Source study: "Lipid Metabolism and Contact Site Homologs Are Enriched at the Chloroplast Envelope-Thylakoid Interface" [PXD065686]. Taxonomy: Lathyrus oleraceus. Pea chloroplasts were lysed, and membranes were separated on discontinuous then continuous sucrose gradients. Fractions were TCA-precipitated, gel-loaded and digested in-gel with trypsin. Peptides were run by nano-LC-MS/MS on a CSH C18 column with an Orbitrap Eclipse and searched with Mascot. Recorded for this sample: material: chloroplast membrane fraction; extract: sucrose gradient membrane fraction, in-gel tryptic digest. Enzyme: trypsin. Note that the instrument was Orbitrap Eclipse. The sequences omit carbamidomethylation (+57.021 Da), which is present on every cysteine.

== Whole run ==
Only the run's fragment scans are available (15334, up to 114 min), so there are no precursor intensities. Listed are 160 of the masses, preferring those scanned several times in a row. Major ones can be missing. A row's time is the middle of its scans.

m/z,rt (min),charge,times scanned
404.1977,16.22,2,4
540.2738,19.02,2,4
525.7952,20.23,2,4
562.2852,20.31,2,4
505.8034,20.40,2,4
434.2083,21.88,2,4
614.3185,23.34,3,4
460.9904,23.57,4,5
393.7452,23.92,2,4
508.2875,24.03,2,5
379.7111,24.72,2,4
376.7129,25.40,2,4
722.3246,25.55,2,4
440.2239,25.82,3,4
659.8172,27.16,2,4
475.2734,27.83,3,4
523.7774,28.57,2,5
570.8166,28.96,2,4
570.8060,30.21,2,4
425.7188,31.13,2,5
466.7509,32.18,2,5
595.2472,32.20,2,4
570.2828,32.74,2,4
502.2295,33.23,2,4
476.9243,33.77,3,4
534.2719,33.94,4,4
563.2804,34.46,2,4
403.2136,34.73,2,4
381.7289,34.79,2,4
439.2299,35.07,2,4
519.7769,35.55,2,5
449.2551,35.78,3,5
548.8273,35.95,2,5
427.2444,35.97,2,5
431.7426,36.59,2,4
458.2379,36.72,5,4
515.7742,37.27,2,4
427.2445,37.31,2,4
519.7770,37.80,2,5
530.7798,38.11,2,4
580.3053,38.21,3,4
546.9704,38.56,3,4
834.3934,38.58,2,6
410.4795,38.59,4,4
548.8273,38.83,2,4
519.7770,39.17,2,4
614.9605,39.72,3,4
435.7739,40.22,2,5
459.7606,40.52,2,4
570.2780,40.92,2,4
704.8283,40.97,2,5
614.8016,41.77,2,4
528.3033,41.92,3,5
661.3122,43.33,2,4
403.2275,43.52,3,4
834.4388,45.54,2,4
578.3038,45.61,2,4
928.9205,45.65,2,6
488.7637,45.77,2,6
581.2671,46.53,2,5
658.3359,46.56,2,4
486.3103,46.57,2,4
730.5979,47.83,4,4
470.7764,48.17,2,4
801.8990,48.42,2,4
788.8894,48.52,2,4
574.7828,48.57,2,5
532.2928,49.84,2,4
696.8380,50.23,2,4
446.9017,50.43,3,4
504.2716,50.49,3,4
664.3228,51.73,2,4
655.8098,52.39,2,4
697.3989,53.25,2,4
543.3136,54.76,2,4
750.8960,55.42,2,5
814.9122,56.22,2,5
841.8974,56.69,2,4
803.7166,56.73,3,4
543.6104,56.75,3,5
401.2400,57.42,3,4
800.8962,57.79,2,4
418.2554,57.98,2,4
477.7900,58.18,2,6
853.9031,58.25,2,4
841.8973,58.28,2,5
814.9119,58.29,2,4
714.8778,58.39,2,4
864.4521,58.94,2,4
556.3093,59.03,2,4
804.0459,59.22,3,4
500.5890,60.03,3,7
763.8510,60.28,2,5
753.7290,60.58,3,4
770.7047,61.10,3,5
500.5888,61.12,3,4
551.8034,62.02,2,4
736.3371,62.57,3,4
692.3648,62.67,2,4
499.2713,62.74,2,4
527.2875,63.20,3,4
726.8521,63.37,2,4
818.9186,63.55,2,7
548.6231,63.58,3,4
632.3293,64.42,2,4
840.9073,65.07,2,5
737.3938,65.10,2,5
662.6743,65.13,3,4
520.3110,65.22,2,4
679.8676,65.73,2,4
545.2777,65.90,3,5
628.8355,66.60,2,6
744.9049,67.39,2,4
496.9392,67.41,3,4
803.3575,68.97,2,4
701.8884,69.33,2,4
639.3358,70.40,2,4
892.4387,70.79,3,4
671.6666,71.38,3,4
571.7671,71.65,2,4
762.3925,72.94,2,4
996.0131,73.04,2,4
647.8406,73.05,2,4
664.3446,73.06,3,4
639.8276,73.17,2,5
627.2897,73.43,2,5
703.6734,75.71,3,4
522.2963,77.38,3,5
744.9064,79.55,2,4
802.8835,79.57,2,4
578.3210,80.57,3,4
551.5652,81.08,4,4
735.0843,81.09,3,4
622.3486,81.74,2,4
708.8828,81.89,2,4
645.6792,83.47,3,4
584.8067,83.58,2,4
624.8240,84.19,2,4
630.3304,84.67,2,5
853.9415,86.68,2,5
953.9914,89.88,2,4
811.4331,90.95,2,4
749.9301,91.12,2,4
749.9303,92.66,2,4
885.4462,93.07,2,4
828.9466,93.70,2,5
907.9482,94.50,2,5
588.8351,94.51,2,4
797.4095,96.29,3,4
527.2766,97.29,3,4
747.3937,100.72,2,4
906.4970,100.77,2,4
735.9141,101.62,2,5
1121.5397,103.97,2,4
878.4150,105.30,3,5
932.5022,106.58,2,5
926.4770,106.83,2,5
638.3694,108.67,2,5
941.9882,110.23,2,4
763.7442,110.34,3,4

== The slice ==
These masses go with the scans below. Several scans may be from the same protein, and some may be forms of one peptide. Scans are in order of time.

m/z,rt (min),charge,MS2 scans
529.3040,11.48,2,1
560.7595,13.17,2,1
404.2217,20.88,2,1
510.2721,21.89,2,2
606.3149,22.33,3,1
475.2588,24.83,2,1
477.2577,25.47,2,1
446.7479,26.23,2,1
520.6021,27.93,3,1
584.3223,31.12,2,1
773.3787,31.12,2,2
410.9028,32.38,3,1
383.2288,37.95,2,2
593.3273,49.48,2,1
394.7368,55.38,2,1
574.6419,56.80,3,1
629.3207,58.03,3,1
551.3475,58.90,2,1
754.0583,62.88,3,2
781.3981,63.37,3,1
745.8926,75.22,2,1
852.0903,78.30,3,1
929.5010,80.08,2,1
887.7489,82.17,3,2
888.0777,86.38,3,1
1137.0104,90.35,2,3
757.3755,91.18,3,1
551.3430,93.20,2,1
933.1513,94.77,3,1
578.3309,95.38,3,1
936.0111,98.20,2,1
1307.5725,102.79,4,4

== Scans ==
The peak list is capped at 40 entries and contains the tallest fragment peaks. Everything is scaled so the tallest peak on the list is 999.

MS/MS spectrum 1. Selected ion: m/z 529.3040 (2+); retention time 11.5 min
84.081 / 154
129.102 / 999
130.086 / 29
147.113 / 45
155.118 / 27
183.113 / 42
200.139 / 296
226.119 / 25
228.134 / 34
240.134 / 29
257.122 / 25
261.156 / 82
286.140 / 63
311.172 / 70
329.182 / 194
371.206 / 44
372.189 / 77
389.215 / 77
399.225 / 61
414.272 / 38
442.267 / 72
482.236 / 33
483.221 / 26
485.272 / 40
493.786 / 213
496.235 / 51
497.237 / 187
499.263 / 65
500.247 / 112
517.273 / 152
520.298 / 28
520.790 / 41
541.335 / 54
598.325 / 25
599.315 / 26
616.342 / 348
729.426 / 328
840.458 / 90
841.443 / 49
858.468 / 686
Peak labels:
* 147.113 = y1 +K
* 261.156 = y2 +N
* 389.215 = y3 +Q
* 517.273 = y4 +Q
* 616.342 = y5 +V
* 729.426 = y6 +I
* 858.468 = y7 +E
* 493.786 = y8^2 +K
* 200.139 = b2 +AK
* 329.182 = b3 +E
* 442.267 = b4 +I
* 541.335 = b5 +V
* 129.102 = y1-H2O
* 130.086 = y1-NH3
* 371.206 = y3-H2O
* 372.189 = y3-NH3
* 499.263 = y4-H2O
* 500.247 = y4-NH3
* 599.315 = y5-NH3
* 840.458 = y7-H2O
* 841.443 = y7-NH3
* 485.272 = y8-NH3^2
* 183.113 = b2-NH3
* 311.172 = b3-H2O
* 414.272 = a4
* 520.298 = prec-H2O^2
* 520.790 = prec-NH3^2
* 228.134 = internal VQ
* 84.081 = immonium K-NH3
Best candidate: AKEIVQQNK
Conf.: secure
Lower-ranked matches: nothing close
Source protein: Inactive ATP-dependent zinc metalloprotease FTSHI 2 (KIW84_058165, A0A9D5APW6)

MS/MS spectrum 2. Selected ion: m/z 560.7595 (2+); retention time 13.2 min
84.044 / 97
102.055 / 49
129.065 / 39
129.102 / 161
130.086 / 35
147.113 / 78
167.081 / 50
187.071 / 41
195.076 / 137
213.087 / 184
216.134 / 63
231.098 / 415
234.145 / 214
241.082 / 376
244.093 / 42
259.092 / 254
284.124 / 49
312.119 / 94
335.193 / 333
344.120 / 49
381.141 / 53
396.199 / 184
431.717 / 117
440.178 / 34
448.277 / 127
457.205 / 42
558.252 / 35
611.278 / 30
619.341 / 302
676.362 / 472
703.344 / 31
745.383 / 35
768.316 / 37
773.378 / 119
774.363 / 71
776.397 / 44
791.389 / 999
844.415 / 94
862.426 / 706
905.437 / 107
Peak labels:
* 147.113 = y1 +K
* 234.145 = y2 +S
* 335.193 = y3 +T
* 448.277 = y4 +L
* 619.341 = y6 +GN
* 676.362 = y7 +G
* 791.389 = y8 +N[+0.9840]
* 396.199 = y8^2
* 862.426 = y9 +A
* 431.717 = y9^2
* 259.092 = b2 +EE
* 129.102 = y1-H2O
* 130.086 = y1-NH3
* 216.134 = y2-H2O
* 773.378 = y8-H2O
* 774.363 = y8-NH3
* 844.415 = y9-H2O
* 241.082 = b2-H2O
* 312.119 = b3-H2O
* 768.316 = b8-H2O
* 102.055 = a1
* 231.098 = a2
* 187.071 = internal AN[+0.9840]
* 244.093 = internal AN[+0.9840]G
* 344.120 = internal N[+0.9840]GGN
* 84.044 = immonium E-H2O
Best candidate: EEAN[+0.9840]GGNLTSK
Conf.: secure
Lower-ranked matches: nothing close
Source protein: Uncharacterized protein (KIW84_053031, A0A9D5AG35)

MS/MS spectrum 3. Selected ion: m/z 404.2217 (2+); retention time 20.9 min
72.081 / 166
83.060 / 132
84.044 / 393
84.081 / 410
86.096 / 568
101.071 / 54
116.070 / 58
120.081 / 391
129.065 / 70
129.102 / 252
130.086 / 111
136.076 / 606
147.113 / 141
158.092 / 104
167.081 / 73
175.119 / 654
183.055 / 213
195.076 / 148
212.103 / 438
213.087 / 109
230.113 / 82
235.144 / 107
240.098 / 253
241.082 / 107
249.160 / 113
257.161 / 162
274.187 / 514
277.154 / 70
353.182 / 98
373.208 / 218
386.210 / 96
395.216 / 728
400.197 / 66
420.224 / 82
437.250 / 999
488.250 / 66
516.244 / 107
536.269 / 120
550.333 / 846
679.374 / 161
Peak labels: -
Best candidate: unidentified

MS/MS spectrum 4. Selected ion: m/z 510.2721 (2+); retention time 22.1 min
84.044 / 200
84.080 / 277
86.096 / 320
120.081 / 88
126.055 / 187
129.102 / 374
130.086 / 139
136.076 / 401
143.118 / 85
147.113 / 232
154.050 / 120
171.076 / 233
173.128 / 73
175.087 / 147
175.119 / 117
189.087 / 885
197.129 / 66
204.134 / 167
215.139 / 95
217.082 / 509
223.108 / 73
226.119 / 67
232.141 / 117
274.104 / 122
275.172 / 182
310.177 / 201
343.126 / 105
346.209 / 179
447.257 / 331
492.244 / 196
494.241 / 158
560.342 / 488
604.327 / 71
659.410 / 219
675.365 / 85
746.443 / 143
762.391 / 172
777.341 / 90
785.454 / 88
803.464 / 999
Peak labels:
* 147.113 = y1 +K
* 204.134 = y2 +G
* 275.172 = y3 +A
* 346.209 = y4 +A
* 447.257 = y5 +T
* 560.342 = y6 +L
* 659.410 = y7 +V
* 746.443 = y8 +S
* 803.464 = y9 +G
* 217.082 = b2 +SE
* 274.104 = b3 +G
* 129.102 = y1-H2O
* 130.086 = y1-NH3
* 785.454 = y9-H2O
* 343.126 = b4-H2O
* 189.087 = a2
* 197.129 = internal LT-H2O
* 215.139 = internal LT
* 84.044 = immonium E-H2O
* 84.080 = immonium K-NH3
* 86.096 = immonium L/I
Best candidate: SEGSVLTAAGK
Conf.: secure
Lower-ranked matches: nothing close
Source protein: Myelin-associated oligodendrocyte basic protein (KIW84_030383, A0A9D5ATV1)

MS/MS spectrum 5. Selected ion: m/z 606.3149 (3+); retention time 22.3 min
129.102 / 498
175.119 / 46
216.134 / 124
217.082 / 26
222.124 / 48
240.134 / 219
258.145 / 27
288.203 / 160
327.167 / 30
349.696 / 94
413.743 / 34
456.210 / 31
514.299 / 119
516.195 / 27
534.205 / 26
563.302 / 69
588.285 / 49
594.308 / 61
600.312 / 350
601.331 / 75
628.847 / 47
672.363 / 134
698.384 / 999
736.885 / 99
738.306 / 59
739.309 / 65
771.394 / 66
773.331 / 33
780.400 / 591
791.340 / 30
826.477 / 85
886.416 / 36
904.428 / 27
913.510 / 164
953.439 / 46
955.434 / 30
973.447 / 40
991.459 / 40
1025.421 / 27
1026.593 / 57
Peak labels:
* 175.119 = y1 +R
* 288.203 = y2 +I
* 514.299 = y4 +PE
* 601.331 = y5 +S
* 698.384 = y6 +P
* 349.696 = y6^2
* 826.477 = y7 +K
* 413.743 = y7^2
* 913.510 = y8 +S
* 1026.593 = y9 +L
* 628.847 = y11^2 +TE
* 672.363 = y12^2 +S
* 736.885 = y13^2 +E
* 780.400 = y14^2 +S
* 563.302 = y15^3 +K
* 258.145 = b2 +EK
* 791.340 = b7
* 904.428 = b8 +L
* 991.459 = b9 +S
* 771.394 = y14-H2O^2
* 240.134 = b2-H2O
* 327.167 = b3-H2O
* 456.210 = b4-H2O
* 773.331 = b7-H2O
* 886.416 = b8-H2O
* 973.447 = b9-H2O
* 600.312 = prec-H2O^3
* 216.134 = internal KS
* 217.082 = internal SE
Best candidate: EKSESTELSKPSPEIR
Conf.: secure
Lower-ranked matches: nothing close
Source protein: Protein TRIGALACTOSYLDIACYLGLYCEROL 5, chloroplastic (KIW84_051389, A0A9D4WJW9)

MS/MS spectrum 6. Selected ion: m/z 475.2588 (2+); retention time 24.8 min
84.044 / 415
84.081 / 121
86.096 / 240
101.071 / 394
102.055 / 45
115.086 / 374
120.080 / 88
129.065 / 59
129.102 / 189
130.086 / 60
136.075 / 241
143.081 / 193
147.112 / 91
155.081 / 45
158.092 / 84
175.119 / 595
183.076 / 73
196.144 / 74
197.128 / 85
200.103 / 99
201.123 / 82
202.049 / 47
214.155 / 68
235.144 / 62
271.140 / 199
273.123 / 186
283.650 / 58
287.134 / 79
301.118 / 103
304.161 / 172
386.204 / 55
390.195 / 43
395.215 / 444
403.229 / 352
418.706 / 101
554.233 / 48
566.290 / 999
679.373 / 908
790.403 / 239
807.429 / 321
Peak labels:
* 175.119 = y1 +R
* 304.161 = y2 +E
* 403.229 = y3 +V
* 566.290 = y4 +Y
* 283.650 = y4^2
* 679.373 = y5 +L
* 807.429 = y6 +Q
* 143.081 = b2 +AA
* 271.140 = b3 +Q
* 158.092 = y1-NH3
* 287.134 = y2-NH3
* 386.204 = y3-NH3
* 790.403 = y6-NH3
* 395.215 = y6-H2O^2
* 115.086 = a2
* 200.103 = internal AQ
* 84.044 = immonium E-H2O
* 86.096 = immonium L/I
* 101.071 = immonium Q
* 102.055 = immonium E
* 136.075 = immonium Y
Best candidate: AAQLYVER
Conf.: secure
Lower-ranked matches: nothing close
Source protein: Adenylosuccinate synthetase, chloroplastic (PURA, A0A9D5AYP6)

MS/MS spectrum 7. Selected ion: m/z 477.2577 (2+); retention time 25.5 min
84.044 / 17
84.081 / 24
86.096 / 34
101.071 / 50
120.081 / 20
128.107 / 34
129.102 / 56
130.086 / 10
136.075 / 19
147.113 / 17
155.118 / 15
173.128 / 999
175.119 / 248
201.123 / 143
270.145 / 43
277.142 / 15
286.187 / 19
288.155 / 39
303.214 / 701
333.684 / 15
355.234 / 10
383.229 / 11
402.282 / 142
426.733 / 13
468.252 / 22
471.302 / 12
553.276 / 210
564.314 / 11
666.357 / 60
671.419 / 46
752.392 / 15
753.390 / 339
Peak labels: -
Best candidate: unidentified

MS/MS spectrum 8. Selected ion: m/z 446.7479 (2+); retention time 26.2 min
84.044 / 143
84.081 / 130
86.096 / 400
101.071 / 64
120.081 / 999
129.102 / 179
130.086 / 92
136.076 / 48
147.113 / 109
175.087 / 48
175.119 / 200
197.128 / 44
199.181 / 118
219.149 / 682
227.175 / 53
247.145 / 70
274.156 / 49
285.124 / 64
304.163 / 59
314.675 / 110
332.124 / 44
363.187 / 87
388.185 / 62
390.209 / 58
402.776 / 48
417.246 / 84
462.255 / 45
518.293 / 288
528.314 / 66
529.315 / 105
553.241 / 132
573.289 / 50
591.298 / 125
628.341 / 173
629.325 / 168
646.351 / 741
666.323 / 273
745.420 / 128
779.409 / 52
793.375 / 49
Peak labels:
* 175.119 = y1 +R
* 304.163 = y2 +E
* 417.246 = y3 +L
* 518.293 = y4 +T
* 646.351 = y5 +Q
* 745.420 = y6 +V
* 247.145 = b2 +FV
* 628.341 = y5-H2O
* 629.325 = y5-NH3
* 314.675 = y5-H2O^2
* 219.149 = a2
* 84.044 = immonium E-H2O
* 86.096 = immonium L/I
* 101.071 = immonium Q
* 120.081 = immonium F
Best candidate: FVQTLER
Conf.: secure
Lower-ranked matches: nothing close
Source protein: Probable alanine--tRNA ligase, chloroplastic (KIW84_050017, A0A9D5A8U8)

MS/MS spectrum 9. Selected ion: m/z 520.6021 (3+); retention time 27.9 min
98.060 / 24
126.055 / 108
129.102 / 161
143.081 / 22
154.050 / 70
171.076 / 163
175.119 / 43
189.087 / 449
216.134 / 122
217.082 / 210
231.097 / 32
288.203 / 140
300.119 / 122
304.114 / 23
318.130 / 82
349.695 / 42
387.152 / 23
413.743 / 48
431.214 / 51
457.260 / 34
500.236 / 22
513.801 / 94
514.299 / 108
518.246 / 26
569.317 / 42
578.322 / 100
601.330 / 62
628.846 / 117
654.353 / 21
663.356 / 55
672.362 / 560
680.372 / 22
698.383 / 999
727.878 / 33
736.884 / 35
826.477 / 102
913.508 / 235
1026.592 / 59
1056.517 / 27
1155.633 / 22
Compared with scan 5, this peptide measures about 257.14 Da lighter. The peaks in common include scan 5's y6^2, y7, y7^2, y8, y9, y11^2, y12^2 and y13^2.
Peak labels:
* 175.119 = y1 +R
* 288.203 = y2 +I
* 514.299 = y4 +PE
* 601.330 = y5 +S
* 698.383 = y6 +P
* 349.695 = y6^2
* 826.477 = y7 +K
* 413.743 = y7^2
* 913.508 = y8 +S
* 457.260 = y8^2
* 1026.592 = y9 +L
* 513.801 = y9^2
* 1155.633 = y10 +E
* 578.322 = y10^2
* 628.846 = y11^2 +T
* 672.362 = y12^2 +S
* 736.884 = y13^2 +E
* 217.082 = b2 +SE
* 304.114 = b3 +S
* 680.372 = y6-H2O
* 569.317 = y10-H2O^2
* 663.356 = y12-H2O^2
* 727.878 = y13-H2O^2
* 387.152 = b4-H2O
* 189.087 = a2
* 216.134 = internal SK
* 231.097 = internal TE
* 300.119 = internal EST-H2O
* 318.130 = internal EST
* 431.214 = internal STEL
Best candidate: SESTELSKPSPEIR
Conf.: secure
Lower-ranked matches: nothing close
Source protein: Protein TRIGALACTOSYLDIACYLGLYCEROL 5, chloroplastic (KIW84_051389, A0A9D4WJW9)

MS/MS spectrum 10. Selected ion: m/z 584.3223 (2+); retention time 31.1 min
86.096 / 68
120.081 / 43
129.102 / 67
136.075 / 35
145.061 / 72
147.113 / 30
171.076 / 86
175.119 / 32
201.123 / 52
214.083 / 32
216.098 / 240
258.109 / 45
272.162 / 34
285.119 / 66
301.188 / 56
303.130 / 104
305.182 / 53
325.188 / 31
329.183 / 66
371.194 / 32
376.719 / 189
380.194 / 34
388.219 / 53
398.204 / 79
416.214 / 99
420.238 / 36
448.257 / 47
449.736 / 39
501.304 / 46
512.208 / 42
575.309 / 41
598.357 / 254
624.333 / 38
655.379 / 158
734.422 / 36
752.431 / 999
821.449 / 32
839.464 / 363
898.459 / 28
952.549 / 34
Peak labels:
* 147.113 = y1 +K
* 305.182 = y3 +TG
* 501.304 = y5 +PV
* 598.357 = y6 +P
* 655.379 = y7 +G
* 752.431 = y8 +P
* 376.719 = y8^2
* 839.464 = y9 +S
* 420.238 = y9^2
* 952.549 = y10 +L
* 145.061 = b2 +SG
* 216.098 = b3 +A
* 329.183 = b4 +L
* 416.214 = b5 +S
* 129.102 = y1-H2O
* 734.422 = y8-H2O
* 821.449 = y9-H2O
* 398.204 = b5-H2O
* 301.188 = a4
* 388.219 = a5
* 201.123 = internal LS
* 272.162 = internal ALS
* 448.257 = internal PGPPV
* 86.096 = immonium L/I
Best candidate: SGALSPGPPVTGK
Conf.: secure
Lower-ranked matches: nothing close
Source protein: histidine--tRNA ligase (KIW84_031595, A0A9D4XR13)

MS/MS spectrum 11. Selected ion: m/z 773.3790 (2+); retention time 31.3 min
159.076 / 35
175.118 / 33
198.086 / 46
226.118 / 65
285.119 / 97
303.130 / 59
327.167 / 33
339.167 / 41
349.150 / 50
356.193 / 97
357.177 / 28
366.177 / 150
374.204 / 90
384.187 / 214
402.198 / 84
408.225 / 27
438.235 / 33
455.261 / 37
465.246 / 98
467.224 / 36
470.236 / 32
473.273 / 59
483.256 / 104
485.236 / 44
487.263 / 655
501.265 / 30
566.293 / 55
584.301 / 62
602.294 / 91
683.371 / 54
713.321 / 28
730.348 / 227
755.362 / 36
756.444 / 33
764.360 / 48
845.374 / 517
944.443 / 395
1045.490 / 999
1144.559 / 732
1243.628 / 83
Peak labels:
* 175.118 = y1 +R
* 487.263 = y4 +PNT
* 602.294 = y5 +D
* 730.348 = y6 +Q
* 845.374 = y7 +D
* 944.443 = y8 +V
* 1045.490 = y9 +T
* 1144.559 = y10 +V
* 1243.628 = y11 +V
* 159.076 = b2 +GT
* 303.130 = b4 +GS
* 402.198 = b5 +V
* 501.265 = b6 +V
* 470.236 = y4-NH3
* 713.321 = y6-NH3
* 198.086 = b3-H2O
* 285.119 = b4-H2O
* 384.187 = b5-H2O
* 483.256 = b6-H2O
* 584.301 = b7-H2O
* 683.371 = b8-H2O
* 374.204 = a5
* 473.273 = a6
Best candidate: GTGSVVTVDQDPNTR
Conf.: secure
Lower-ranked matches: nothing close
Source protein: Uncharacterized protein (KIW84_061780, A0A9D4W584)

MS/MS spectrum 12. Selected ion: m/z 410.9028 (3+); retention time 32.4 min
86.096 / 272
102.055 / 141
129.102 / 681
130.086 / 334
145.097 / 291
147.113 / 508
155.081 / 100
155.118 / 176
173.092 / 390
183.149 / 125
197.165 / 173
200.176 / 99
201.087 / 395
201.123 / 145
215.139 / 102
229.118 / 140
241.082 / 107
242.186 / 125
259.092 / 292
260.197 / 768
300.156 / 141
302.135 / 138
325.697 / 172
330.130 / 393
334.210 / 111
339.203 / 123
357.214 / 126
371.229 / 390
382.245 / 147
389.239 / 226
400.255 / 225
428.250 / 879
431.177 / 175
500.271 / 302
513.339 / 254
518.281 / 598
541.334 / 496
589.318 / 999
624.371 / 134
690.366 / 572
Peak labels:
* 147.113 = y1 +K
* 260.197 = y2 +L
* 389.239 = y3 +E
* 518.281 = y4 +E
* 589.318 = y5 +A
* 690.366 = y6 +T
* 357.214 = b3 +KVE
* 428.250 = b4 +A
* 541.334 = b5 +L
* 129.102 = y1-H2O
* 130.086 = y1-NH3
* 242.186 = y2-H2O
* 371.229 = y3-H2O
* 500.271 = y4-H2O
* 339.203 = b3-H2O
* 624.371 = b6-H2O
* 200.176 = a2
* 400.255 = a4
* 513.339 = a5
* 145.097 = internal TA-CO
* 155.081 = internal TA-H2O
* 173.092 = internal TA
* 201.087 = internal EA
* 201.123 = internal VE-CO
* 215.139 = internal LT
* 229.118 = internal VE
* 241.082 = internal EE-H2O
* 259.092 = internal EE
* 300.156 = internal VEA
* 302.135 = internal TAE
* 330.130 = internal AEE
* 431.177 = internal TAEE
* 86.096 = immonium L/I
* 102.055 = immonium E
Best candidate: KVEALTAEELK
Conf.: secure
Lower-ranked matches: nothing close
Source protein: Inactive ATP-dependent zinc metalloprotease FTSHI 2 (KIW84_058165, A0A9D5APW6)

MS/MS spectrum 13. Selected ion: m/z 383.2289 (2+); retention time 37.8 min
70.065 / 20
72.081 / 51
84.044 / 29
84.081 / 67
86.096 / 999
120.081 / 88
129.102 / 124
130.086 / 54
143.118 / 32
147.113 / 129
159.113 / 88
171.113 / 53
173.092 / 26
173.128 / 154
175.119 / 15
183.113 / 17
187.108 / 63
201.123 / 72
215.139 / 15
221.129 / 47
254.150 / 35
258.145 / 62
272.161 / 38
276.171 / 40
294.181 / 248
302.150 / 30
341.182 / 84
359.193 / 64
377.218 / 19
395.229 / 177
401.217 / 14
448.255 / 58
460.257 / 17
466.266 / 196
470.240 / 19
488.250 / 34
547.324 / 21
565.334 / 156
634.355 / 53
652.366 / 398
Peak labels:
* 147.113 = y1 +K
* 294.181 = y2 +F
* 395.229 = y3 +T
* 466.266 = y4 +A
* 565.334 = y5 +V
* 652.366 = y6 +S
* 201.123 = b2 +IS
* 129.102 = y1-H2O
* 130.086 = y1-NH3
* 276.171 = y2-H2O
* 377.218 = y3-H2O
* 448.255 = y4-H2O
* 547.324 = y5-H2O
* 634.355 = y6-H2O
* 183.113 = b2-H2O
* 173.128 = a2
* 143.118 = internal VA-CO
* 159.113 = internal SV-CO
* 171.113 = internal VA
* 173.092 = internal AT
* 187.108 = internal SV
* 254.150 = internal VAT-H2O
* 258.145 = internal SVA
* 272.161 = internal VAT
* 359.193 = internal SVAT
* 72.081 = immonium V
* 84.081 = immonium K-NH3
* 86.096 = immonium L/I
* 120.081 = immonium F
Best candidate: ISVATFK
Conf.: secure
Lower-ranked matches: nothing close
Source protein: Large ribosomal subunit protein uL5c (KIW84_033537, A0A9D4XXV9)

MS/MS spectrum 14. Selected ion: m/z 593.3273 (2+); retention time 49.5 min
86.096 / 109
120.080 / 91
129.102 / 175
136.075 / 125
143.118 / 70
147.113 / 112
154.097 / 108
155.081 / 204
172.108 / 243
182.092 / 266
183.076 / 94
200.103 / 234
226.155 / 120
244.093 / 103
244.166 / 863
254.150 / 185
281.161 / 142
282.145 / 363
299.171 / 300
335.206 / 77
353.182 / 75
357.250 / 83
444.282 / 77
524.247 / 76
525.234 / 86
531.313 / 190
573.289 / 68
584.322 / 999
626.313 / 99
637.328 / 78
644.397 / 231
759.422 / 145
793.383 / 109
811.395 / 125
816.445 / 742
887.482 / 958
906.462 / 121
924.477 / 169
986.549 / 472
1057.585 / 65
Peak labels:
* 147.113 = y1 +K
* 244.166 = y2 +P
* 357.250 = y3 +L
* 444.282 = y4 +S
* 531.313 = y5 +S
* 644.397 = y6 +L
* 759.422 = y7 +D
* 816.445 = y8 +G
* 887.482 = y9 +A
* 986.549 = y10 +V
* 1057.585 = y11 +A
* 200.103 = b2 +QA
* 299.171 = b3 +V
* 129.102 = y1-H2O
* 226.155 = y2-H2O
* 182.092 = b2-H2O
* 183.076 = b2-NH3
* 281.161 = b3-H2O
* 282.145 = b3-NH3
* 353.182 = b4-NH3
* 524.247 = b6-H2O
* 525.234 = b6-NH3
* 637.328 = b7-H2O
* 811.395 = b9-H2O
* 924.477 = b10-H2O
* 172.108 = a2
* 584.322 = prec-H2O^2
* 244.093 = internal AGD
* 86.096 = immonium L/I
Best candidate: QAVAGDLSSLPK
Conf.: secure
Lower-ranked matches: nothing close
Source protein: Mitochondrial uncoupling protein 1, variant 2 (KIW84_076655, A0A9D5A1F7)

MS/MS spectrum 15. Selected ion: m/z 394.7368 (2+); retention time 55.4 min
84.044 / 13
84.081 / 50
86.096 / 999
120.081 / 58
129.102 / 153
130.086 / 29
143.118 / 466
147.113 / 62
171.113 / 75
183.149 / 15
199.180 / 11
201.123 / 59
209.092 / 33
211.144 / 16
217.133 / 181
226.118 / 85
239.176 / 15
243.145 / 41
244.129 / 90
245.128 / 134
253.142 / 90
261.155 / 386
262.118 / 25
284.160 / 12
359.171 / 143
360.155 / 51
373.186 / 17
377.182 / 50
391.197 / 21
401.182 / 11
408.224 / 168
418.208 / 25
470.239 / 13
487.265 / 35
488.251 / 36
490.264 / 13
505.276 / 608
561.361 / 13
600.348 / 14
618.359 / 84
Peak labels:
* 147.113 = y1 +K
* 261.155 = y2 +N
* 408.224 = y3 +F
* 505.276 = y4 +P
* 253.142 = y4^2
* 618.359 = y5 +I
* 171.113 = b2 +GL
* 129.102 = y1-H2O
* 130.086 = y1-NH3
* 243.145 = y2-H2O
* 244.129 = y2-NH3
* 391.197 = y3-NH3
* 487.265 = y4-H2O
* 488.251 = y4-NH3
* 143.118 = a2
* 183.149 = internal IP-CO
* 211.144 = internal IP
* 217.133 = internal PF-CO
* 245.128 = internal PF
* 262.118 = internal FN
* 359.171 = internal PFN
* 84.081 = immonium K-NH3
* 86.096 = immonium L/I
* 120.081 = immonium F
Best candidate: GLIPFNK
Conf.: secure
Lower-ranked matches: nothing close
Source protein: 3-deoxy-manno-octulosonate cytidylyltransferase (KIW84_056404, A0A9D5AMJ8)

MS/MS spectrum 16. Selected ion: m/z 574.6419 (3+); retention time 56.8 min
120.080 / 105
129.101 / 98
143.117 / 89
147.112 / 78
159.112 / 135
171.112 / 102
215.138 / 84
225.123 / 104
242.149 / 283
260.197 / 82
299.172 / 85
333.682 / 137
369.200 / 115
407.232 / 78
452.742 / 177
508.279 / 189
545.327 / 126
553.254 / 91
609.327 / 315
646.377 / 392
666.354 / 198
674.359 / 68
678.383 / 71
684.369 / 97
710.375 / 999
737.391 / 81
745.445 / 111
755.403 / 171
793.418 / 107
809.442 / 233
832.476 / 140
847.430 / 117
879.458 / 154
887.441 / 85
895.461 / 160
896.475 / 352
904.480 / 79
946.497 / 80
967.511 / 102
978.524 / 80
Peak labels:
* 147.112 = y1 +K
* 260.197 = y2 +L
* 407.232 = y3 +M[+15.9949]
* 508.279 = y4 +T
* 609.327 = y5 +T
* 710.375 = y6 +T
* 809.442 = y7 +V
* 896.475 = y8 +S
* 967.511 = y9 +A
* 242.149 = b2 +IQ
* 684.369 = b7
* 755.403 = b8 +A
* 129.101 = y1-H2O
* 545.327 = y5-CH4SO
* 646.377 = y6-CH4SO
* 745.445 = y7-CH4SO
* 832.476 = y8-CH4SO
* 225.123 = b2-NH3
* 666.354 = b7-H2O
* 737.391 = b8-H2O
* 895.461 = b10-H2O
* 143.117 = internal LG-CO
* 171.112 = internal LG
* 299.172 = internal QLG
Best candidate: IQLGQGSAASVTTTM[+15.9949]LK
Conf.: secure
Lower-ranked matches: nothing close
Source protein: Uncharacterized protein (KIW84_071829, A0A9D4ZU85)

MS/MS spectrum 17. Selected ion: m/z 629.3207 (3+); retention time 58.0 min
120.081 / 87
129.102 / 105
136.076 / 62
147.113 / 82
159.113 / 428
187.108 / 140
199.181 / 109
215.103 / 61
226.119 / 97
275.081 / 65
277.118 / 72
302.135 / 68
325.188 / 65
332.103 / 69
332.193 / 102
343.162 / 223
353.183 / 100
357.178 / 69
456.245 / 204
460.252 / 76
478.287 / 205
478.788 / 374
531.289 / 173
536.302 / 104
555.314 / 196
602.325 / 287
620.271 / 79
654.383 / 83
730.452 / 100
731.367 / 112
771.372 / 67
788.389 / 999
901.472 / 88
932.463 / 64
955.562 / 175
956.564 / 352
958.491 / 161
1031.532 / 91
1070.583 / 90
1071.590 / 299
Peak labels:
* 147.113 = y1 +K
* 332.193 = y3 +NA
* 460.252 = y4 +Q
* 531.289 = y5 +A
* 602.325 = y6 +A
* 731.367 = y7 +E
* 788.389 = y8 +G
* 901.472 = y9 +I
* 958.491 = y10 +G
* 215.103 = b2 +VD
* 343.162 = b3 +Q
* 456.245 = b4 +I
* 555.314 = b5 +V
* 654.383 = b6 +V
* 129.102 = y1-H2O
* 187.108 = a2
* 275.081 = internal NC
* 332.103 = internal NCG
* 357.178 = internal DQI
Best candidate: VDQIVVNCGIGEAAQNAK
Conf.: secure
Lower-ranked matches: nothing close
Source protein: Large ribosomal subunit protein uL5c (KIW84_033537, A0A9D4XXV9)

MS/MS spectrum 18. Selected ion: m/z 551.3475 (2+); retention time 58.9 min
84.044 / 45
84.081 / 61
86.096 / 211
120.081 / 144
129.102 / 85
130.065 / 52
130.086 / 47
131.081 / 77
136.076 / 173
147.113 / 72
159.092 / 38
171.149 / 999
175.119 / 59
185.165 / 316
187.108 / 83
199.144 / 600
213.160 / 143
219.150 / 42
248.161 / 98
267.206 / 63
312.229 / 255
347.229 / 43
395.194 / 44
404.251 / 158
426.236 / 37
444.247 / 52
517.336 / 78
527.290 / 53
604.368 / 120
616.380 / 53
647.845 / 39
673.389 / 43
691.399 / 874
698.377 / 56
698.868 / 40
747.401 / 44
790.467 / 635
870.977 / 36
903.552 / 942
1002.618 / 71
Peak labels:
* 147.113 = y1 +K
* 248.161 = y2 +T
* 347.229 = y3 +V
* 404.251 = y4 +G
* 517.336 = y5 +I
* 604.368 = y6 +S
* 691.399 = y7 +S
* 790.467 = y8 +V
* 903.552 = y9 +L
* 1002.618 = y10 +V
* 199.144 = b2 +VV
* 312.229 = b3 +L
* 129.102 = y1-H2O
* 130.086 = y1-NH3
* 673.389 = y7-H2O
* 171.149 = a2
* 185.165 = internal VL-CO
* 187.108 = internal VS
* 213.160 = internal VL
* 84.081 = immonium K-NH3
* 86.096 = immonium L/I
Best candidate: VVLVSSIGVTK
Conf.: secure
Lower-ranked matches: nothing close
Source protein: NAD(P)-binding domain-containing protein (KIW84_022209, A0A9D4YBX7)

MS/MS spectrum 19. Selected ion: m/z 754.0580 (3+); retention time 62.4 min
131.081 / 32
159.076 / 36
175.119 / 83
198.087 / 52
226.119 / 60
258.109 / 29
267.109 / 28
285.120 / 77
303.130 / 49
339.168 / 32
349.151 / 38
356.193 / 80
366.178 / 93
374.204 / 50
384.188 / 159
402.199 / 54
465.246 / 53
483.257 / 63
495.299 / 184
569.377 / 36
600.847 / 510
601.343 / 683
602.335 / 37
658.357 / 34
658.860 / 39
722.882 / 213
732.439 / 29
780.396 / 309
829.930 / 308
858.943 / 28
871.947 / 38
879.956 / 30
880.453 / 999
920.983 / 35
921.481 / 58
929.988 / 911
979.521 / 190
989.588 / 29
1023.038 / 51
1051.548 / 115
Relative to scan 11, the neutral mass is about 714.41 Da heavier. Recurring here: scan 11's b2, b4, b5 and y1.
Peak labels:
* 175.119 = y1 +R
* 569.377 = y5
* 732.439 = y6 +Y
* 989.588 = y8 +TR
* 495.299 = y8^2
* 601.343 = y10^2 +PN[+0.9840]
* 722.882 = y12^2 +QD
* 780.396 = y13^2 +D
* 829.930 = y14^2 +V
* 880.453 = y15^2 +T
* 929.988 = y16^2 +V
* 979.521 = y17^2 +V
* 1023.038 = y18^2 +S
* 1051.548 = y19^2 +G
* 159.076 = b2 +GT
* 303.130 = b4 +GS
* 402.199 = b5 +V
* 871.947 = y15-NH3^2
* 920.983 = y16-H2O^2
* 921.481 = y16-NH3^2
* 198.087 = b3-H2O
* 285.120 = b4-H2O
* 384.188 = b5-H2O
* 483.257 = b6-H2O
* 131.081 = a2
* 374.204 = a5
Best candidate: GTGSVVTVDQDPN[+0.9840]TRYPVVVR
Conf.: favoured
Lower-ranked matches: GTGSVVTVDQ[+0.9840]DPNTRYPVVVR - outside chance
Source protein: Uncharacterized protein (KIW84_061780, A0A9D4W584)

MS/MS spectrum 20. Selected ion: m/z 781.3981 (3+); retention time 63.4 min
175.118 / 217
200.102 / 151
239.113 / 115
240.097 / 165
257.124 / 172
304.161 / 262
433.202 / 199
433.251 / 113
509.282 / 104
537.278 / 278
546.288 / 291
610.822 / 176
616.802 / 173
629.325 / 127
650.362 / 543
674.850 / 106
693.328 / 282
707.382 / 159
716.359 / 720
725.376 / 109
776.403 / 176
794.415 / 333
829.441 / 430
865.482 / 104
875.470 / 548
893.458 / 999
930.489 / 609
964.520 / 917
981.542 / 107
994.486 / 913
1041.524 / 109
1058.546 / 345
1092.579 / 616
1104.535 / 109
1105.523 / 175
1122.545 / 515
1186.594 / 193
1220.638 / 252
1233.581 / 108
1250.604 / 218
Peak labels:
* 175.118 = y1 +R
* 304.161 = y2 +E
* 433.202 = y3 +E
* 546.288 = y4 +I
* 693.328 = y5 +M[+15.9949]
* 994.486 = y8 +TLS
* 1122.545 = y9 +Q
* 1250.604 = y10 +Q
* 537.278 = b5
* 650.362 = b6 +I
* 707.382 = b7 +G
* 794.415 = b8 +S
* 964.520 = b10 +VA
* 1092.579 = b11 +Q
* 1220.638 = b12 +Q
* 610.822 = b12^2
* 674.850 = b13^2 +Q
* 725.376 = b14^2 +T
* 629.325 = y5-CH4SO
* 716.359 = y6-CH4SO
* 829.441 = y7-CH4SO
* 930.489 = y8-CH4SO
* 1058.546 = y9-CH4SO
* 1104.535 = y9-H2O
* 1105.523 = y9-NH3
* 1233.581 = y10-NH3
* 616.802 = y10-H2O^2
* 776.403 = b8-H2O
* 875.470 = b9-H2O
* 509.282 = a5
* 200.102 = internal AQ
* 257.124 = internal QQ
Best candidate: TGIQHIGSVAQQQTLSM[+15.9949]IEER
Conf.: secure
Lower-ranked matches: nothing close
Source protein: Uncharacterized protein (KIW84_073813, A0A9D4ZW25)

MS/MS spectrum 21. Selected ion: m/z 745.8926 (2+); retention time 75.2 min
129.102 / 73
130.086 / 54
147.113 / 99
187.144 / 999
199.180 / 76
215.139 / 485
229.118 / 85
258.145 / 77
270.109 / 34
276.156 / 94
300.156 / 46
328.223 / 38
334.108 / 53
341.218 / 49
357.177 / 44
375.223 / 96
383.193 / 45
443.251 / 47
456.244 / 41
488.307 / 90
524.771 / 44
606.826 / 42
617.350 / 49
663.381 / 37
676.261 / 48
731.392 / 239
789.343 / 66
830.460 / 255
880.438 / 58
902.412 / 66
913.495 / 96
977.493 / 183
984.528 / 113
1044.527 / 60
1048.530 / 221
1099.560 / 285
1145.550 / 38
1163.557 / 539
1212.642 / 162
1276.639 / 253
Peak labels:
* 147.113 = y1 +K
* 276.156 = y2 +E
* 375.223 = y3 +V
* 488.307 = y4 +L
* 617.350 = y5 +E
* 731.392 = y6 +N
* 830.460 = y7 +V
* 977.493 = y8 +M[+15.9949]
* 1048.530 = y9 +A
* 524.771 = y9^2
* 1163.557 = y10 +D
* 1276.639 = y11 +I
* 215.139 = b2 +TL
* 328.223 = b3 +I
* 443.251 = b4 +D
* 129.102 = y1-H2O
* 130.086 = y1-NH3
* 258.145 = y2-H2O
* 913.495 = y8-CH4SO
* 984.528 = y9-CH4SO
* 1099.560 = y10-CH4SO
* 1145.550 = y10-H2O
* 1212.642 = y11-CH4SO
* 187.144 = a2
* 229.118 = internal ID
* 300.156 = internal IDA
* 334.108 = internal DAM[+15.9949]
* 357.177 = internal NEL
* 456.244 = internal VNEL
Best candidate: TLIDAM[+15.9949]VNELVEK
Conf.: secure
Lower-ranked matches: nothing close
Source protein: Inactive ATP-dependent zinc metalloprotease FTSHI 2 (KIW84_058165, A0A9D5APW6)

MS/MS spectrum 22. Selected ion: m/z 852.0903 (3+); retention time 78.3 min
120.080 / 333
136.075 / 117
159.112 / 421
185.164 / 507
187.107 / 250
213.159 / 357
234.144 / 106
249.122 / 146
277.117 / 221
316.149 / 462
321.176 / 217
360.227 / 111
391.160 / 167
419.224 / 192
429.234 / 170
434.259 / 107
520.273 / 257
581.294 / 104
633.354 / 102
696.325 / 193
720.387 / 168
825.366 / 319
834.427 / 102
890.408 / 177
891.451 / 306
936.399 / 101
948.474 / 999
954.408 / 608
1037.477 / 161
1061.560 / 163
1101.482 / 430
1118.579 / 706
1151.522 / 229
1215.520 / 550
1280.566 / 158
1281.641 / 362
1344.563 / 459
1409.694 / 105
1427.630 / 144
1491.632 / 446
Peak labels:
* 419.224 = y4
* 520.273 = y5 +T
* 633.354 = y6 +L
* 720.387 = y7 +S
* 834.427 = y8 +N
* 891.451 = y9 +G
* 948.474 = y10 +G
* 1061.560 = y11 +L
* 1118.579 = y12 +G
* 1281.641 = y13 +Y
* 1409.694 = y14 +Q
* 187.107 = b2 +SV
* 316.149 = b3 +E
* 429.234 = b4 +I
* 159.112 = a2
* 120.080 = immonium F
* 136.075 = immonium Y
Best candidate: SVEIAGFAQNQQYGLGGNSLTSGQK
Conf.: secure
Lower-ranked matches: nothing close
Source protein: Rubredoxin-like domain-containing protein (KIW84_051357, A0A9D5ADT6)
Probable second peptide in the scan: VLFENFEEDM[+15.9949]LSSK, charge 2, m/z 852.40; its peaks: b2 213.159, y2 234.144, y3 321.176, b3 360.227, y4 434.259, y5 581.294, y6 696.325, y7 825.366, y8 954.408, y10 1215.520, y11 1344.563, y12 1491.632

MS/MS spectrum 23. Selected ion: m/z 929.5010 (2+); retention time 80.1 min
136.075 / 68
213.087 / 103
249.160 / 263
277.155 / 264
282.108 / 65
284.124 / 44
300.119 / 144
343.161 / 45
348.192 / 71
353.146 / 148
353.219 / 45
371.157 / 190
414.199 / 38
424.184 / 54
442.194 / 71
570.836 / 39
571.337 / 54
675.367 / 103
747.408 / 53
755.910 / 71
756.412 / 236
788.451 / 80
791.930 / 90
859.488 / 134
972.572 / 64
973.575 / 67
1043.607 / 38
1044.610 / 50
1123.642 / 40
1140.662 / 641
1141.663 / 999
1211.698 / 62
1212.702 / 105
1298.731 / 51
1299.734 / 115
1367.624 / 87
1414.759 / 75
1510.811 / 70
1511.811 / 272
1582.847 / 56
Peak labels: -
Best candidate: none found

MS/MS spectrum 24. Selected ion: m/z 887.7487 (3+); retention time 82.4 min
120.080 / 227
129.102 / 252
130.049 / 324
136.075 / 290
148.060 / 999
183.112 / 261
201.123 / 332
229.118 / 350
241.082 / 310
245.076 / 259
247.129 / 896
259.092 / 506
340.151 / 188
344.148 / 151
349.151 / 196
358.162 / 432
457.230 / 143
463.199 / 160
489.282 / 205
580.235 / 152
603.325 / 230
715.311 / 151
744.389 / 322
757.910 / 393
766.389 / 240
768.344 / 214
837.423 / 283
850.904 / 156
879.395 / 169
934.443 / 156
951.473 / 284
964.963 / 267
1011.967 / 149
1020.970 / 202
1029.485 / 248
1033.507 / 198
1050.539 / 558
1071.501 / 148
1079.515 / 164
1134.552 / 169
Peak labels:
* 148.060 = y1 +E
* 247.129 = y2 +V
* 489.282 = b4
* 603.325 = b5 +N
* 766.389 = b6 +Y
* 837.423 = b7 +A
* 951.473 = b8 +N
* 1050.539 = b9 +V
* 850.904 = b15^2
* 964.963 = b17^2 +LD
* 1029.485 = b18^2 +E
* 130.049 = y1-H2O
* 229.118 = y2-H2O
* 358.162 = y3-H2O
* 715.311 = y6-H2O
* 934.443 = b8-NH3
* 1033.507 = b9-NH3
* 1020.970 = b18-NH3^2
* 241.082 = internal EE-H2O
* 245.076 = internal DE
* 259.092 = internal EE
* 344.148 = internal DEV
* 349.151 = internal NYA
* 457.230 = internal LDEV
* 120.080 = immonium F
* 136.075 = immonium Y
Best candidate: FNKVNYANVSTNNYALDEVEEVE
Conf.: secure
Lower-ranked matches: nothing close
Source protein: Uncharacterized protein (KIW84_061780, A0A9D4W584)

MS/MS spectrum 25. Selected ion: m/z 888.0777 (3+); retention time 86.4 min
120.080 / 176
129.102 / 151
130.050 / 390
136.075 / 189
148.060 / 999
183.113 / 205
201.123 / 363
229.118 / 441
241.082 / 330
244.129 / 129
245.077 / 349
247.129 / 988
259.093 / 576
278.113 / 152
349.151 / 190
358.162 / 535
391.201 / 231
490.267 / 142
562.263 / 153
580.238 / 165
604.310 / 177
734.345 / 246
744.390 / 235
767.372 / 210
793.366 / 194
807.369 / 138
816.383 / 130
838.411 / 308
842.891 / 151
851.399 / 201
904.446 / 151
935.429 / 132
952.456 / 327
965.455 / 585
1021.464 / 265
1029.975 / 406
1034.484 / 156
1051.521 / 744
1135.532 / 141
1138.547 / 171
Compared with scan 24, the neutral mass is about 0.99 Da heavier. Recurring here: that scan's y1 and y2. Shifted by that mass: scan 24's b4 to 490.267, b5 to 604.310, b6 to 767.372, b7 to 838.411, b8 to 952.456.
Peak labels:
* 148.060 = y1 +E
* 247.129 = y2 +V
* 391.201 = b3 +FN[+0.9840]K
* 490.267 = b4 +V
* 604.310 = b5 +N
* 767.372 = b6 +Y
* 838.411 = b7 +A
* 952.456 = b8 +N
* 1051.521 = b9 +V
* 1138.547 = b10 +S
* 734.345 = b13^2 +TNN
* 851.399 = b15^2 +YA
* 965.455 = b17^2 +LD
* 1029.975 = b18^2 +E
* 130.050 = y1-H2O
* 229.118 = y2-H2O
* 358.162 = y3-H2O
* 935.429 = b8-NH3
* 807.369 = b14-NH3^2
* 842.891 = b15-NH3^2
* 1021.464 = b18-NH3^2
* 241.082 = internal EE-H2O
* 244.129 = internal N[+0.9840]K
* 245.077 = internal DE
* 259.093 = internal EE
* 278.113 = internal NY
* 349.151 = internal NYA
* 120.080 = immonium F
* 136.075 = immonium Y
Best candidate: FN[+0.9840]KVNYANVSTNNYALDEVEEVE
Conf.: probable
Lower-ranked matches: nothing close
Source protein: Uncharacterized protein (KIW84_061780, A0A9D4W584)

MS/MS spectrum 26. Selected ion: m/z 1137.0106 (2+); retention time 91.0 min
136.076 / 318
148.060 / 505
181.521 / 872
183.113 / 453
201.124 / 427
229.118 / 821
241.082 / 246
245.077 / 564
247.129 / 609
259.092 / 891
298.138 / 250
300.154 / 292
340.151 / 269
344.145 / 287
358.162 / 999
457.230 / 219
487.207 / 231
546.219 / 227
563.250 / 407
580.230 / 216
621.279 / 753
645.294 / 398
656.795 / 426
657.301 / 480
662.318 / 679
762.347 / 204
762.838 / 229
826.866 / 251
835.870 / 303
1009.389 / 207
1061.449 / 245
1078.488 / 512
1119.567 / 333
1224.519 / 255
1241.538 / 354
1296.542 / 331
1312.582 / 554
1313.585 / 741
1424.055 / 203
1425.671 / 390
Relative to scan 25, this peptide measures about 389.20 Da lighter. Recurring here: scan 25's y1 and y2. Moved by the same mass: that scan's b8 to 563.250 (b5 here), b9 to 662.318 (b6 here).
Peak labels:
* 148.060 = y1 +E
* 247.129 = y2 +V
* 563.250 = b5
* 662.318 = b6 +V
* 1078.488 = b10
* 1241.538 = b11 +Y
* 1312.582 = b12 +A
* 1425.671 = b13 +L
* 229.118 = y2-H2O
* 358.162 = y3-H2O
* 487.207 = y4-H2O
* 546.219 = b5-NH3
* 645.294 = b6-NH3
* 1061.449 = b10-NH3
* 1224.519 = b11-NH3
* 241.082 = internal EE-H2O
* 245.077 = internal DE
* 259.092 = internal EE
* 300.154 = internal ALD
* 344.145 = internal DEV
* 457.230 = internal LDEV
* 136.076 = immonium Y
* 1313.585 = b12+i
Best candidate: VN[+0.9840]YANVSTNNYALDEVEEVE
Conf.: favoured
Lower-ranked matches: VNYAN[+0.9840]VSTNNYALDEVEEVE - outside chance
Source protein: Uncharacterized protein (KIW84_061780, A0A9D4W584)

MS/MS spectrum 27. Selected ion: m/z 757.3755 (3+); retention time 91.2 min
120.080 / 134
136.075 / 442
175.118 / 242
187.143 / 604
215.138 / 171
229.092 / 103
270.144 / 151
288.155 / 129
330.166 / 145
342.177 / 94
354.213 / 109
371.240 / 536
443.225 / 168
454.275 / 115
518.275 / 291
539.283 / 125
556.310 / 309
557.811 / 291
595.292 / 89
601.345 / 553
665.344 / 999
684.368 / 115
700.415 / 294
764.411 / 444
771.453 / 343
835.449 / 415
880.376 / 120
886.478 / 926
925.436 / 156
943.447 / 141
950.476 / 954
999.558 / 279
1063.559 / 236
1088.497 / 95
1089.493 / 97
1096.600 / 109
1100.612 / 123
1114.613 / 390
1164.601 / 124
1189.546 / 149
Peak labels:
* 175.118 = y1 +R
* 371.240 = y3 +PV
* 518.275 = y4 +M[+15.9949]
* 665.344 = y5 +F
* 764.411 = y6 +V
* 835.449 = y7 +A
* 950.476 = y8 +D
* 1063.559 = y9 +I
* 1164.601 = y10 +T
* 215.138 = b2 +TL
* 443.225 = b4 +NN
* 556.310 = b5 +I
* 684.368 = b6 +Q
* 943.447 = b9 +DGS
* 354.213 = y3-NH3
* 454.275 = y4-CH4SO
* 601.345 = y5-CH4SO
* 700.415 = y6-CH4SO
* 771.453 = y7-CH4SO
* 886.478 = y8-CH4SO
* 999.558 = y9-CH4SO
* 1100.612 = y10-CH4SO
* 539.283 = b5-NH3
* 925.436 = b9-H2O
* 1088.497 = b10-H2O
* 1089.493 = b10-NH3
* 1189.546 = b11-H2O
* 187.143 = a2
* 229.092 = internal NN
* 330.166 = internal TID
* 342.177 = internal LNN
* 120.080 = immonium F
* 136.075 = immonium Y
Best candidate: TLNNIQDGSYTIDAVFM[+15.9949]PVR
Conf.: secure
Lower-ranked matches: nothing close
Source protein: DNA-directed RNA polymerase subunit alpha (rpoA, P13911)

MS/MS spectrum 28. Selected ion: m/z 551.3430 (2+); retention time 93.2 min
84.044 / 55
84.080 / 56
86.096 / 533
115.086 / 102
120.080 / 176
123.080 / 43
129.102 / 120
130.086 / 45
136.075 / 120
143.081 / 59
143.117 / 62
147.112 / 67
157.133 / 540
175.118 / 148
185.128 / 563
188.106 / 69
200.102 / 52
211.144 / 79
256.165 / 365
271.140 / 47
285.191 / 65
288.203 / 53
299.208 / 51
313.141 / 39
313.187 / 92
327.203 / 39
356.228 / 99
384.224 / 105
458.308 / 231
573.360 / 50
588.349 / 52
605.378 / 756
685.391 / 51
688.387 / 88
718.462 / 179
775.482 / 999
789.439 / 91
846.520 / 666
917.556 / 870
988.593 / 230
Peak labels:
* 175.118 = y1 +R
* 288.203 = y2 +L
* 458.308 = y4 +GI
* 605.378 = y5 +F
* 718.462 = y6 +I
* 775.482 = y7 +G
* 846.520 = y8 +A
* 917.556 = y9 +A
* 988.593 = y10 +A
* 185.128 = b2 +LA
* 256.165 = b3 +A
* 327.203 = b4 +A
* 384.224 = b5 +G
* 588.349 = y5-NH3
* 157.133 = a2
* 299.208 = a4
* 356.228 = a5
* 115.086 = internal AA-CO
* 143.081 = internal AA
* 200.102 = internal AAG
* 271.140 = internal AAAG
* 313.187 = internal AAGI
* 86.096 = immonium L/I
* 120.080 = immonium F
Best candidate: LAAAGIFGILR
Conf.: secure
Lower-ranked matches: nothing close
Source protein: Phosphotransferase (KIW84_011206, A0A9D4YPW2)

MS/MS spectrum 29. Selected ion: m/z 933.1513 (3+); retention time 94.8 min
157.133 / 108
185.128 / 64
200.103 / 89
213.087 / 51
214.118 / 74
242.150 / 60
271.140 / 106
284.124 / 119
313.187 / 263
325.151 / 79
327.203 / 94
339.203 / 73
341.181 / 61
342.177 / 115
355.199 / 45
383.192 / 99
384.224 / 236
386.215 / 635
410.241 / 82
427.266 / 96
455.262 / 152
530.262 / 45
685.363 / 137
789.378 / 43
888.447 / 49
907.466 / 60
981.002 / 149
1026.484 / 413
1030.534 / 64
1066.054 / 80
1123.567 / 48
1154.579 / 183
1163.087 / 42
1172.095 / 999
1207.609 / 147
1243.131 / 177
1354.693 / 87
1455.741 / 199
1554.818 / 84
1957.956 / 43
Peak labels:
* 386.215 = y3 +PNR
* 685.363 = y6 +ALD
* 1026.484 = y9 +PED
* 1154.579 = y10 +K
* 1354.693 = y12 +SL
* 1455.741 = y13 +T
* 1554.818 = y14 +V
* 907.466 = y17^2 +STA
* 981.002 = y18^2 +F
* 1030.534 = y19^2 +V
* 1066.054 = y20^2 +A
* 1123.567 = y21^2 +D
* 1172.095 = y22^2 +P
* 1207.609 = y23^2 +A
* 1243.131 = y24^2 +A
* 185.128 = b2 +AL
* 313.187 = b3 +Q
* 384.224 = b4 +A
* 455.262 = b5 +A
* 1163.087 = y22-H2O^2
* 157.133 = a2
* 427.266 = a5
* 200.103 = internal QA
* 213.087 = internal PD
* 242.150 = internal LQ
* 271.140 = internal QAA
* 284.124 = internal APD
* 355.199 = internal KPE
* 383.192 = internal PDAV
* 530.262 = internal PDAVF
Best candidate: ALQAAPDAVFSTAVTSLKPEDALDPNR
Conf.: secure
Lower-ranked matches: nothing close
Source protein: 3-deoxy-manno-octulosonate cytidylyltransferase (KIW84_056404, A0A9D5AMJ8)

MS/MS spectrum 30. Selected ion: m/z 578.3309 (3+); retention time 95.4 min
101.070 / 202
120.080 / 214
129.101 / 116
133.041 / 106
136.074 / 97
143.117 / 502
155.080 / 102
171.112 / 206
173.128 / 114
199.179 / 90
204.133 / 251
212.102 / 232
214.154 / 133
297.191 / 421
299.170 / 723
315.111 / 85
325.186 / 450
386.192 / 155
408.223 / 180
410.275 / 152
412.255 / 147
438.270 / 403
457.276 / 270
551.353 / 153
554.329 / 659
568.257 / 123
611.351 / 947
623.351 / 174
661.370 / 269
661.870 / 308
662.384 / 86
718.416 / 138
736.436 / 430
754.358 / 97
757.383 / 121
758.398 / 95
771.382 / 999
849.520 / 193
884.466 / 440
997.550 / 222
Peak labels:
* 204.133 = y2 +GK
* 457.276 = y5 +PGV
* 554.329 = y6 +P
* 611.351 = y7 +G
* 771.382 = y8 +C
* 386.192 = y8^2
* 884.466 = y9 +L
* 997.550 = y10 +L
* 661.370 = y14^2
* 171.112 = b2 +GL
* 299.170 = b3 +Q
* 412.255 = b4 +I
* 623.351 = b7 +PGG
* 736.436 = b8 +I
* 849.520 = b9 +L
* 129.101 = y1-H2O
* 754.358 = y8-NH3
* 143.117 = a2
* 155.080 = internal PG
* 212.102 = internal PGG
* 315.111 = internal CGP
* 325.186 = internal IPGG
* 408.223 = internal PPGVG
* 438.270 = internal PGGIL
* 551.353 = internal PGGILL
* 101.070 = immonium Q
* 133.041 = immonium C(cam)
* 661.870 = y14^2+i
Best candidate: GLQIPGGILLCGPPGVGK
Conf.: secure
Lower-ranked matches: nothing close
Source protein: Inactive ATP-dependent zinc metalloprotease FTSHI 2 (KIW84_058165, A0A9D5APW6)

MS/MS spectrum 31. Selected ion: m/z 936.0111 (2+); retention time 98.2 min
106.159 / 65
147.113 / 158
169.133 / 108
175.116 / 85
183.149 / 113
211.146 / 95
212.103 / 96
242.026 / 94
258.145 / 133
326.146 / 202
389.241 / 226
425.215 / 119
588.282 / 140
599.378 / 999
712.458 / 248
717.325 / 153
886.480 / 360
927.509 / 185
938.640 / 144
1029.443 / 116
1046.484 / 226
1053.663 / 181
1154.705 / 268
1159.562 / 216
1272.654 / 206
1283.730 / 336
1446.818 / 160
Peak labels:
* 147.113 = y1 +K
* 389.241 = y3 +IE
* 599.378 = y5 +PI
* 712.458 = y6 +L
* 938.640 = y8 +LI
* 1053.663 = y9 +D
* 1154.705 = y10 +T
* 1283.730 = y11 +E
* 1446.818 = y12 +Y
* 886.480 = y15^2 +PNN
* 425.215 = b4
* 588.282 = b5 +Y
* 717.325 = b6 +E
* 1046.484 = b9 +TDL
* 1159.562 = b10 +I
* 1272.654 = b11 +L
* 258.145 = y2-H2O
* 1029.443 = b9-NH3
* 169.133 = a2
* 927.509 = prec-NH3^2
* 183.149 = internal LP-CO
* 211.146 = internal LP
* 212.103 = internal PN
* 326.146 = internal PNN
Best candidate: VPNNYETDLILPIIEK
Conf.: secure
Lower-ranked matches: nothing close
Source protein: Probable alanine--tRNA ligase, chloroplastic (KIW84_050017, A0A9D5A8U8)

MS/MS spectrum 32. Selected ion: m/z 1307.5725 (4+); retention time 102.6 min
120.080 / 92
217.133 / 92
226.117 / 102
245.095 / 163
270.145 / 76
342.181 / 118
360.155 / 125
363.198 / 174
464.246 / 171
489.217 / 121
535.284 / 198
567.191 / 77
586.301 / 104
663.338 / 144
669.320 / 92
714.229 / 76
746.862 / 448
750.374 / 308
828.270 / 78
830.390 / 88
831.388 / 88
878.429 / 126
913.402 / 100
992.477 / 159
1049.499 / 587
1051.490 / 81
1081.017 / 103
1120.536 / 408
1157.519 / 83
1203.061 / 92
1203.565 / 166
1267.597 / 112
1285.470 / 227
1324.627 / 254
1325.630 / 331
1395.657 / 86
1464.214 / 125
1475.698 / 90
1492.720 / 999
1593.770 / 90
Peak labels: -
Best candidate: unknown

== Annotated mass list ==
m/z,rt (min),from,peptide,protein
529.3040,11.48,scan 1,AKEIVQQNK,Inactive ATP-dependent zinc metalloprotease FTSHI 2 (A0A9D5APW6)
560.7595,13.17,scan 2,EEAN[+0.9840]GGNLTSK,Uncharacterized protein (A0A9D5AG35)
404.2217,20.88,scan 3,unlabelled,-
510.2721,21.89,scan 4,SEGSVLTAAGK,Myelin-associated oligodendrocyte basic protein (A0A9D5ATV1)
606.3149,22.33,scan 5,EKSESTELSKPSPEIR,"Protein TRIGALACTOSYLDIACYLGLYCEROL 5, chloroplastic (A0A9D4WJW9)"
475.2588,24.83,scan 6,AAQLYVER,PURA
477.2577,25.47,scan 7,unlabelled,-
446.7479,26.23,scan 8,FVQTLER,"Probable alanine--tRNA ligase, chloroplastic (A0A9D5A8U8)"
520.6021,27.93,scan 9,SESTELSKPSPEIR,"Protein TRIGALACTOSYLDIACYLGLYCEROL 5, chloroplastic (A0A9D4WJW9)"
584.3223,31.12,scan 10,SGALSPGPPVTGK,histidine--tRNA ligase (A0A9D4XR13)
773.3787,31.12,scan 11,GTGSVVTVDQDPNTR,Uncharacterized protein (A0A9D4W584)
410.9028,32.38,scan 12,KVEALTAEELK,Inactive ATP-dependent zinc metalloprotease FTSHI 2 (A0A9D5APW6)
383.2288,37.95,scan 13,ISVATFK,Large ribosomal subunit protein uL5c (A0A9D4XXV9)
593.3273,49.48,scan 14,QAVAGDLSSLPK,"Mitochondrial uncoupling protein 1, variant 2 (A0A9D5A1F7)"
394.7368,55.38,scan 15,GLIPFNK,3-deoxy-manno-octulosonate cytidylyltransferase (A0A9D5AMJ8)
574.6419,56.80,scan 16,IQLGQGSAASVTTTM[+15.9949]LK,Uncharacterized protein (A0A9D4ZU85)
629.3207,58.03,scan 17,VDQIVVNCGIGEAAQNAK,Large ribosomal subunit protein uL5c (A0A9D4XXV9)
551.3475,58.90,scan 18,VVLVSSIGVTK,NAD(P)-binding domain-containing protein (A0A9D4YBX7)
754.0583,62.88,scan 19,GTGSVVTVDQDPN[+0.9840]TRYPVVVR (site uncertain),Uncharacterized protein (A0A9D4W584)
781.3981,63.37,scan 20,TGIQHIGSVAQQQTLSM[+15.9949]IEER,Uncharacterized protein (A0A9D4ZW25)
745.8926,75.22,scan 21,TLIDAM[+15.9949]VNELVEK,Inactive ATP-dependent zinc metalloprotease FTSHI 2 (A0A9D5APW6)
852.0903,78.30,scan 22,SVEIAGFAQNQQYGLGGNSLTSGQK,Rubredoxin-like domain-containing protein (A0A9D5ADT6)
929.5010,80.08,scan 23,unlabelled,-
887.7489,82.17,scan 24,FNKVNYANVSTNNYALDEVEEVE,Uncharacterized protein (A0A9D4W584)
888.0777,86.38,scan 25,FN[+0.9840]KVNYANVSTNNYALDEVEEVE,Uncharacterized protein (A0A9D4W584)
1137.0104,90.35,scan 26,VN[+0.9840]YANVSTNNYALDEVEEVE (site uncertain),Uncharacterized protein (A0A9D4W584)
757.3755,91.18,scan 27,TLNNIQDGSYTIDAVFM[+15.9949]PVR,rpoA
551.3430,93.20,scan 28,LAAAGIFGILR,Phosphotransferase (A0A9D4YPW2)
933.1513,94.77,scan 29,ALQAAPDAVFSTAVTSLKPEDALDPNR,3-deoxy-manno-octulosonate cytidylyltransferase (A0A9D5AMJ8)
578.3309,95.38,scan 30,GLQIPGGILLCGPPGVGK,Inactive ATP-dependent zinc metalloprotease FTSHI 2 (A0A9D5APW6)
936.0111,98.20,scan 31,VPNNYETDLILPIIEK,"Probable alanine--tRNA ligase, chloroplastic (A0A9D5A8U8)"
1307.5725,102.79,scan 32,unlabelled,-

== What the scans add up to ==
- Scans 1, 12, 21 and 30: 4 peptides of Inactive ATP-dependent zinc metalloprotease FTSHI 2 (KIW84_058165, A0A9D5APW6). These scans cover residues 100-110, 454-471 and 818-839 of its 888 residues.
- Scans 5 and 9: 2 peptides of Protein TRIGALACTOSYLDIACYLGLYCEROL 5, chloroplastic (KIW84_051389, A0A9D4WJW9). These scans cover residues 77-92 of its 95 residues.
- Scans 8 and 31: 2 peptides of Probable alanine--tRNA ligase, chloroplastic (KIW84_050017, A0A9D5A8U8). These scans cover residues 303-318 and 432-438 of its 970 residues.
- Scans 11, 19, 24, 25 and 26: 4 peptides of Uncharacterized protein (KIW84_061780, A0A9D4W584). These scans cover residues 101-144 of its 144 residues.
- Scans 13 and 17: 2 peptides of Large ribosomal subunit protein uL5c (KIW84_033537, A0A9D4XXV9). These scans cover residues 94-111 and 135-141 of its 272 residues.
- Scans 15 and 29: 2 peptides of 3-deoxy-manno-octulosonate cytidylyltransferase (KIW84_056404, A0A9D5AMJ8). These scans cover residues 169-195 and 212-218 of its 302 residues.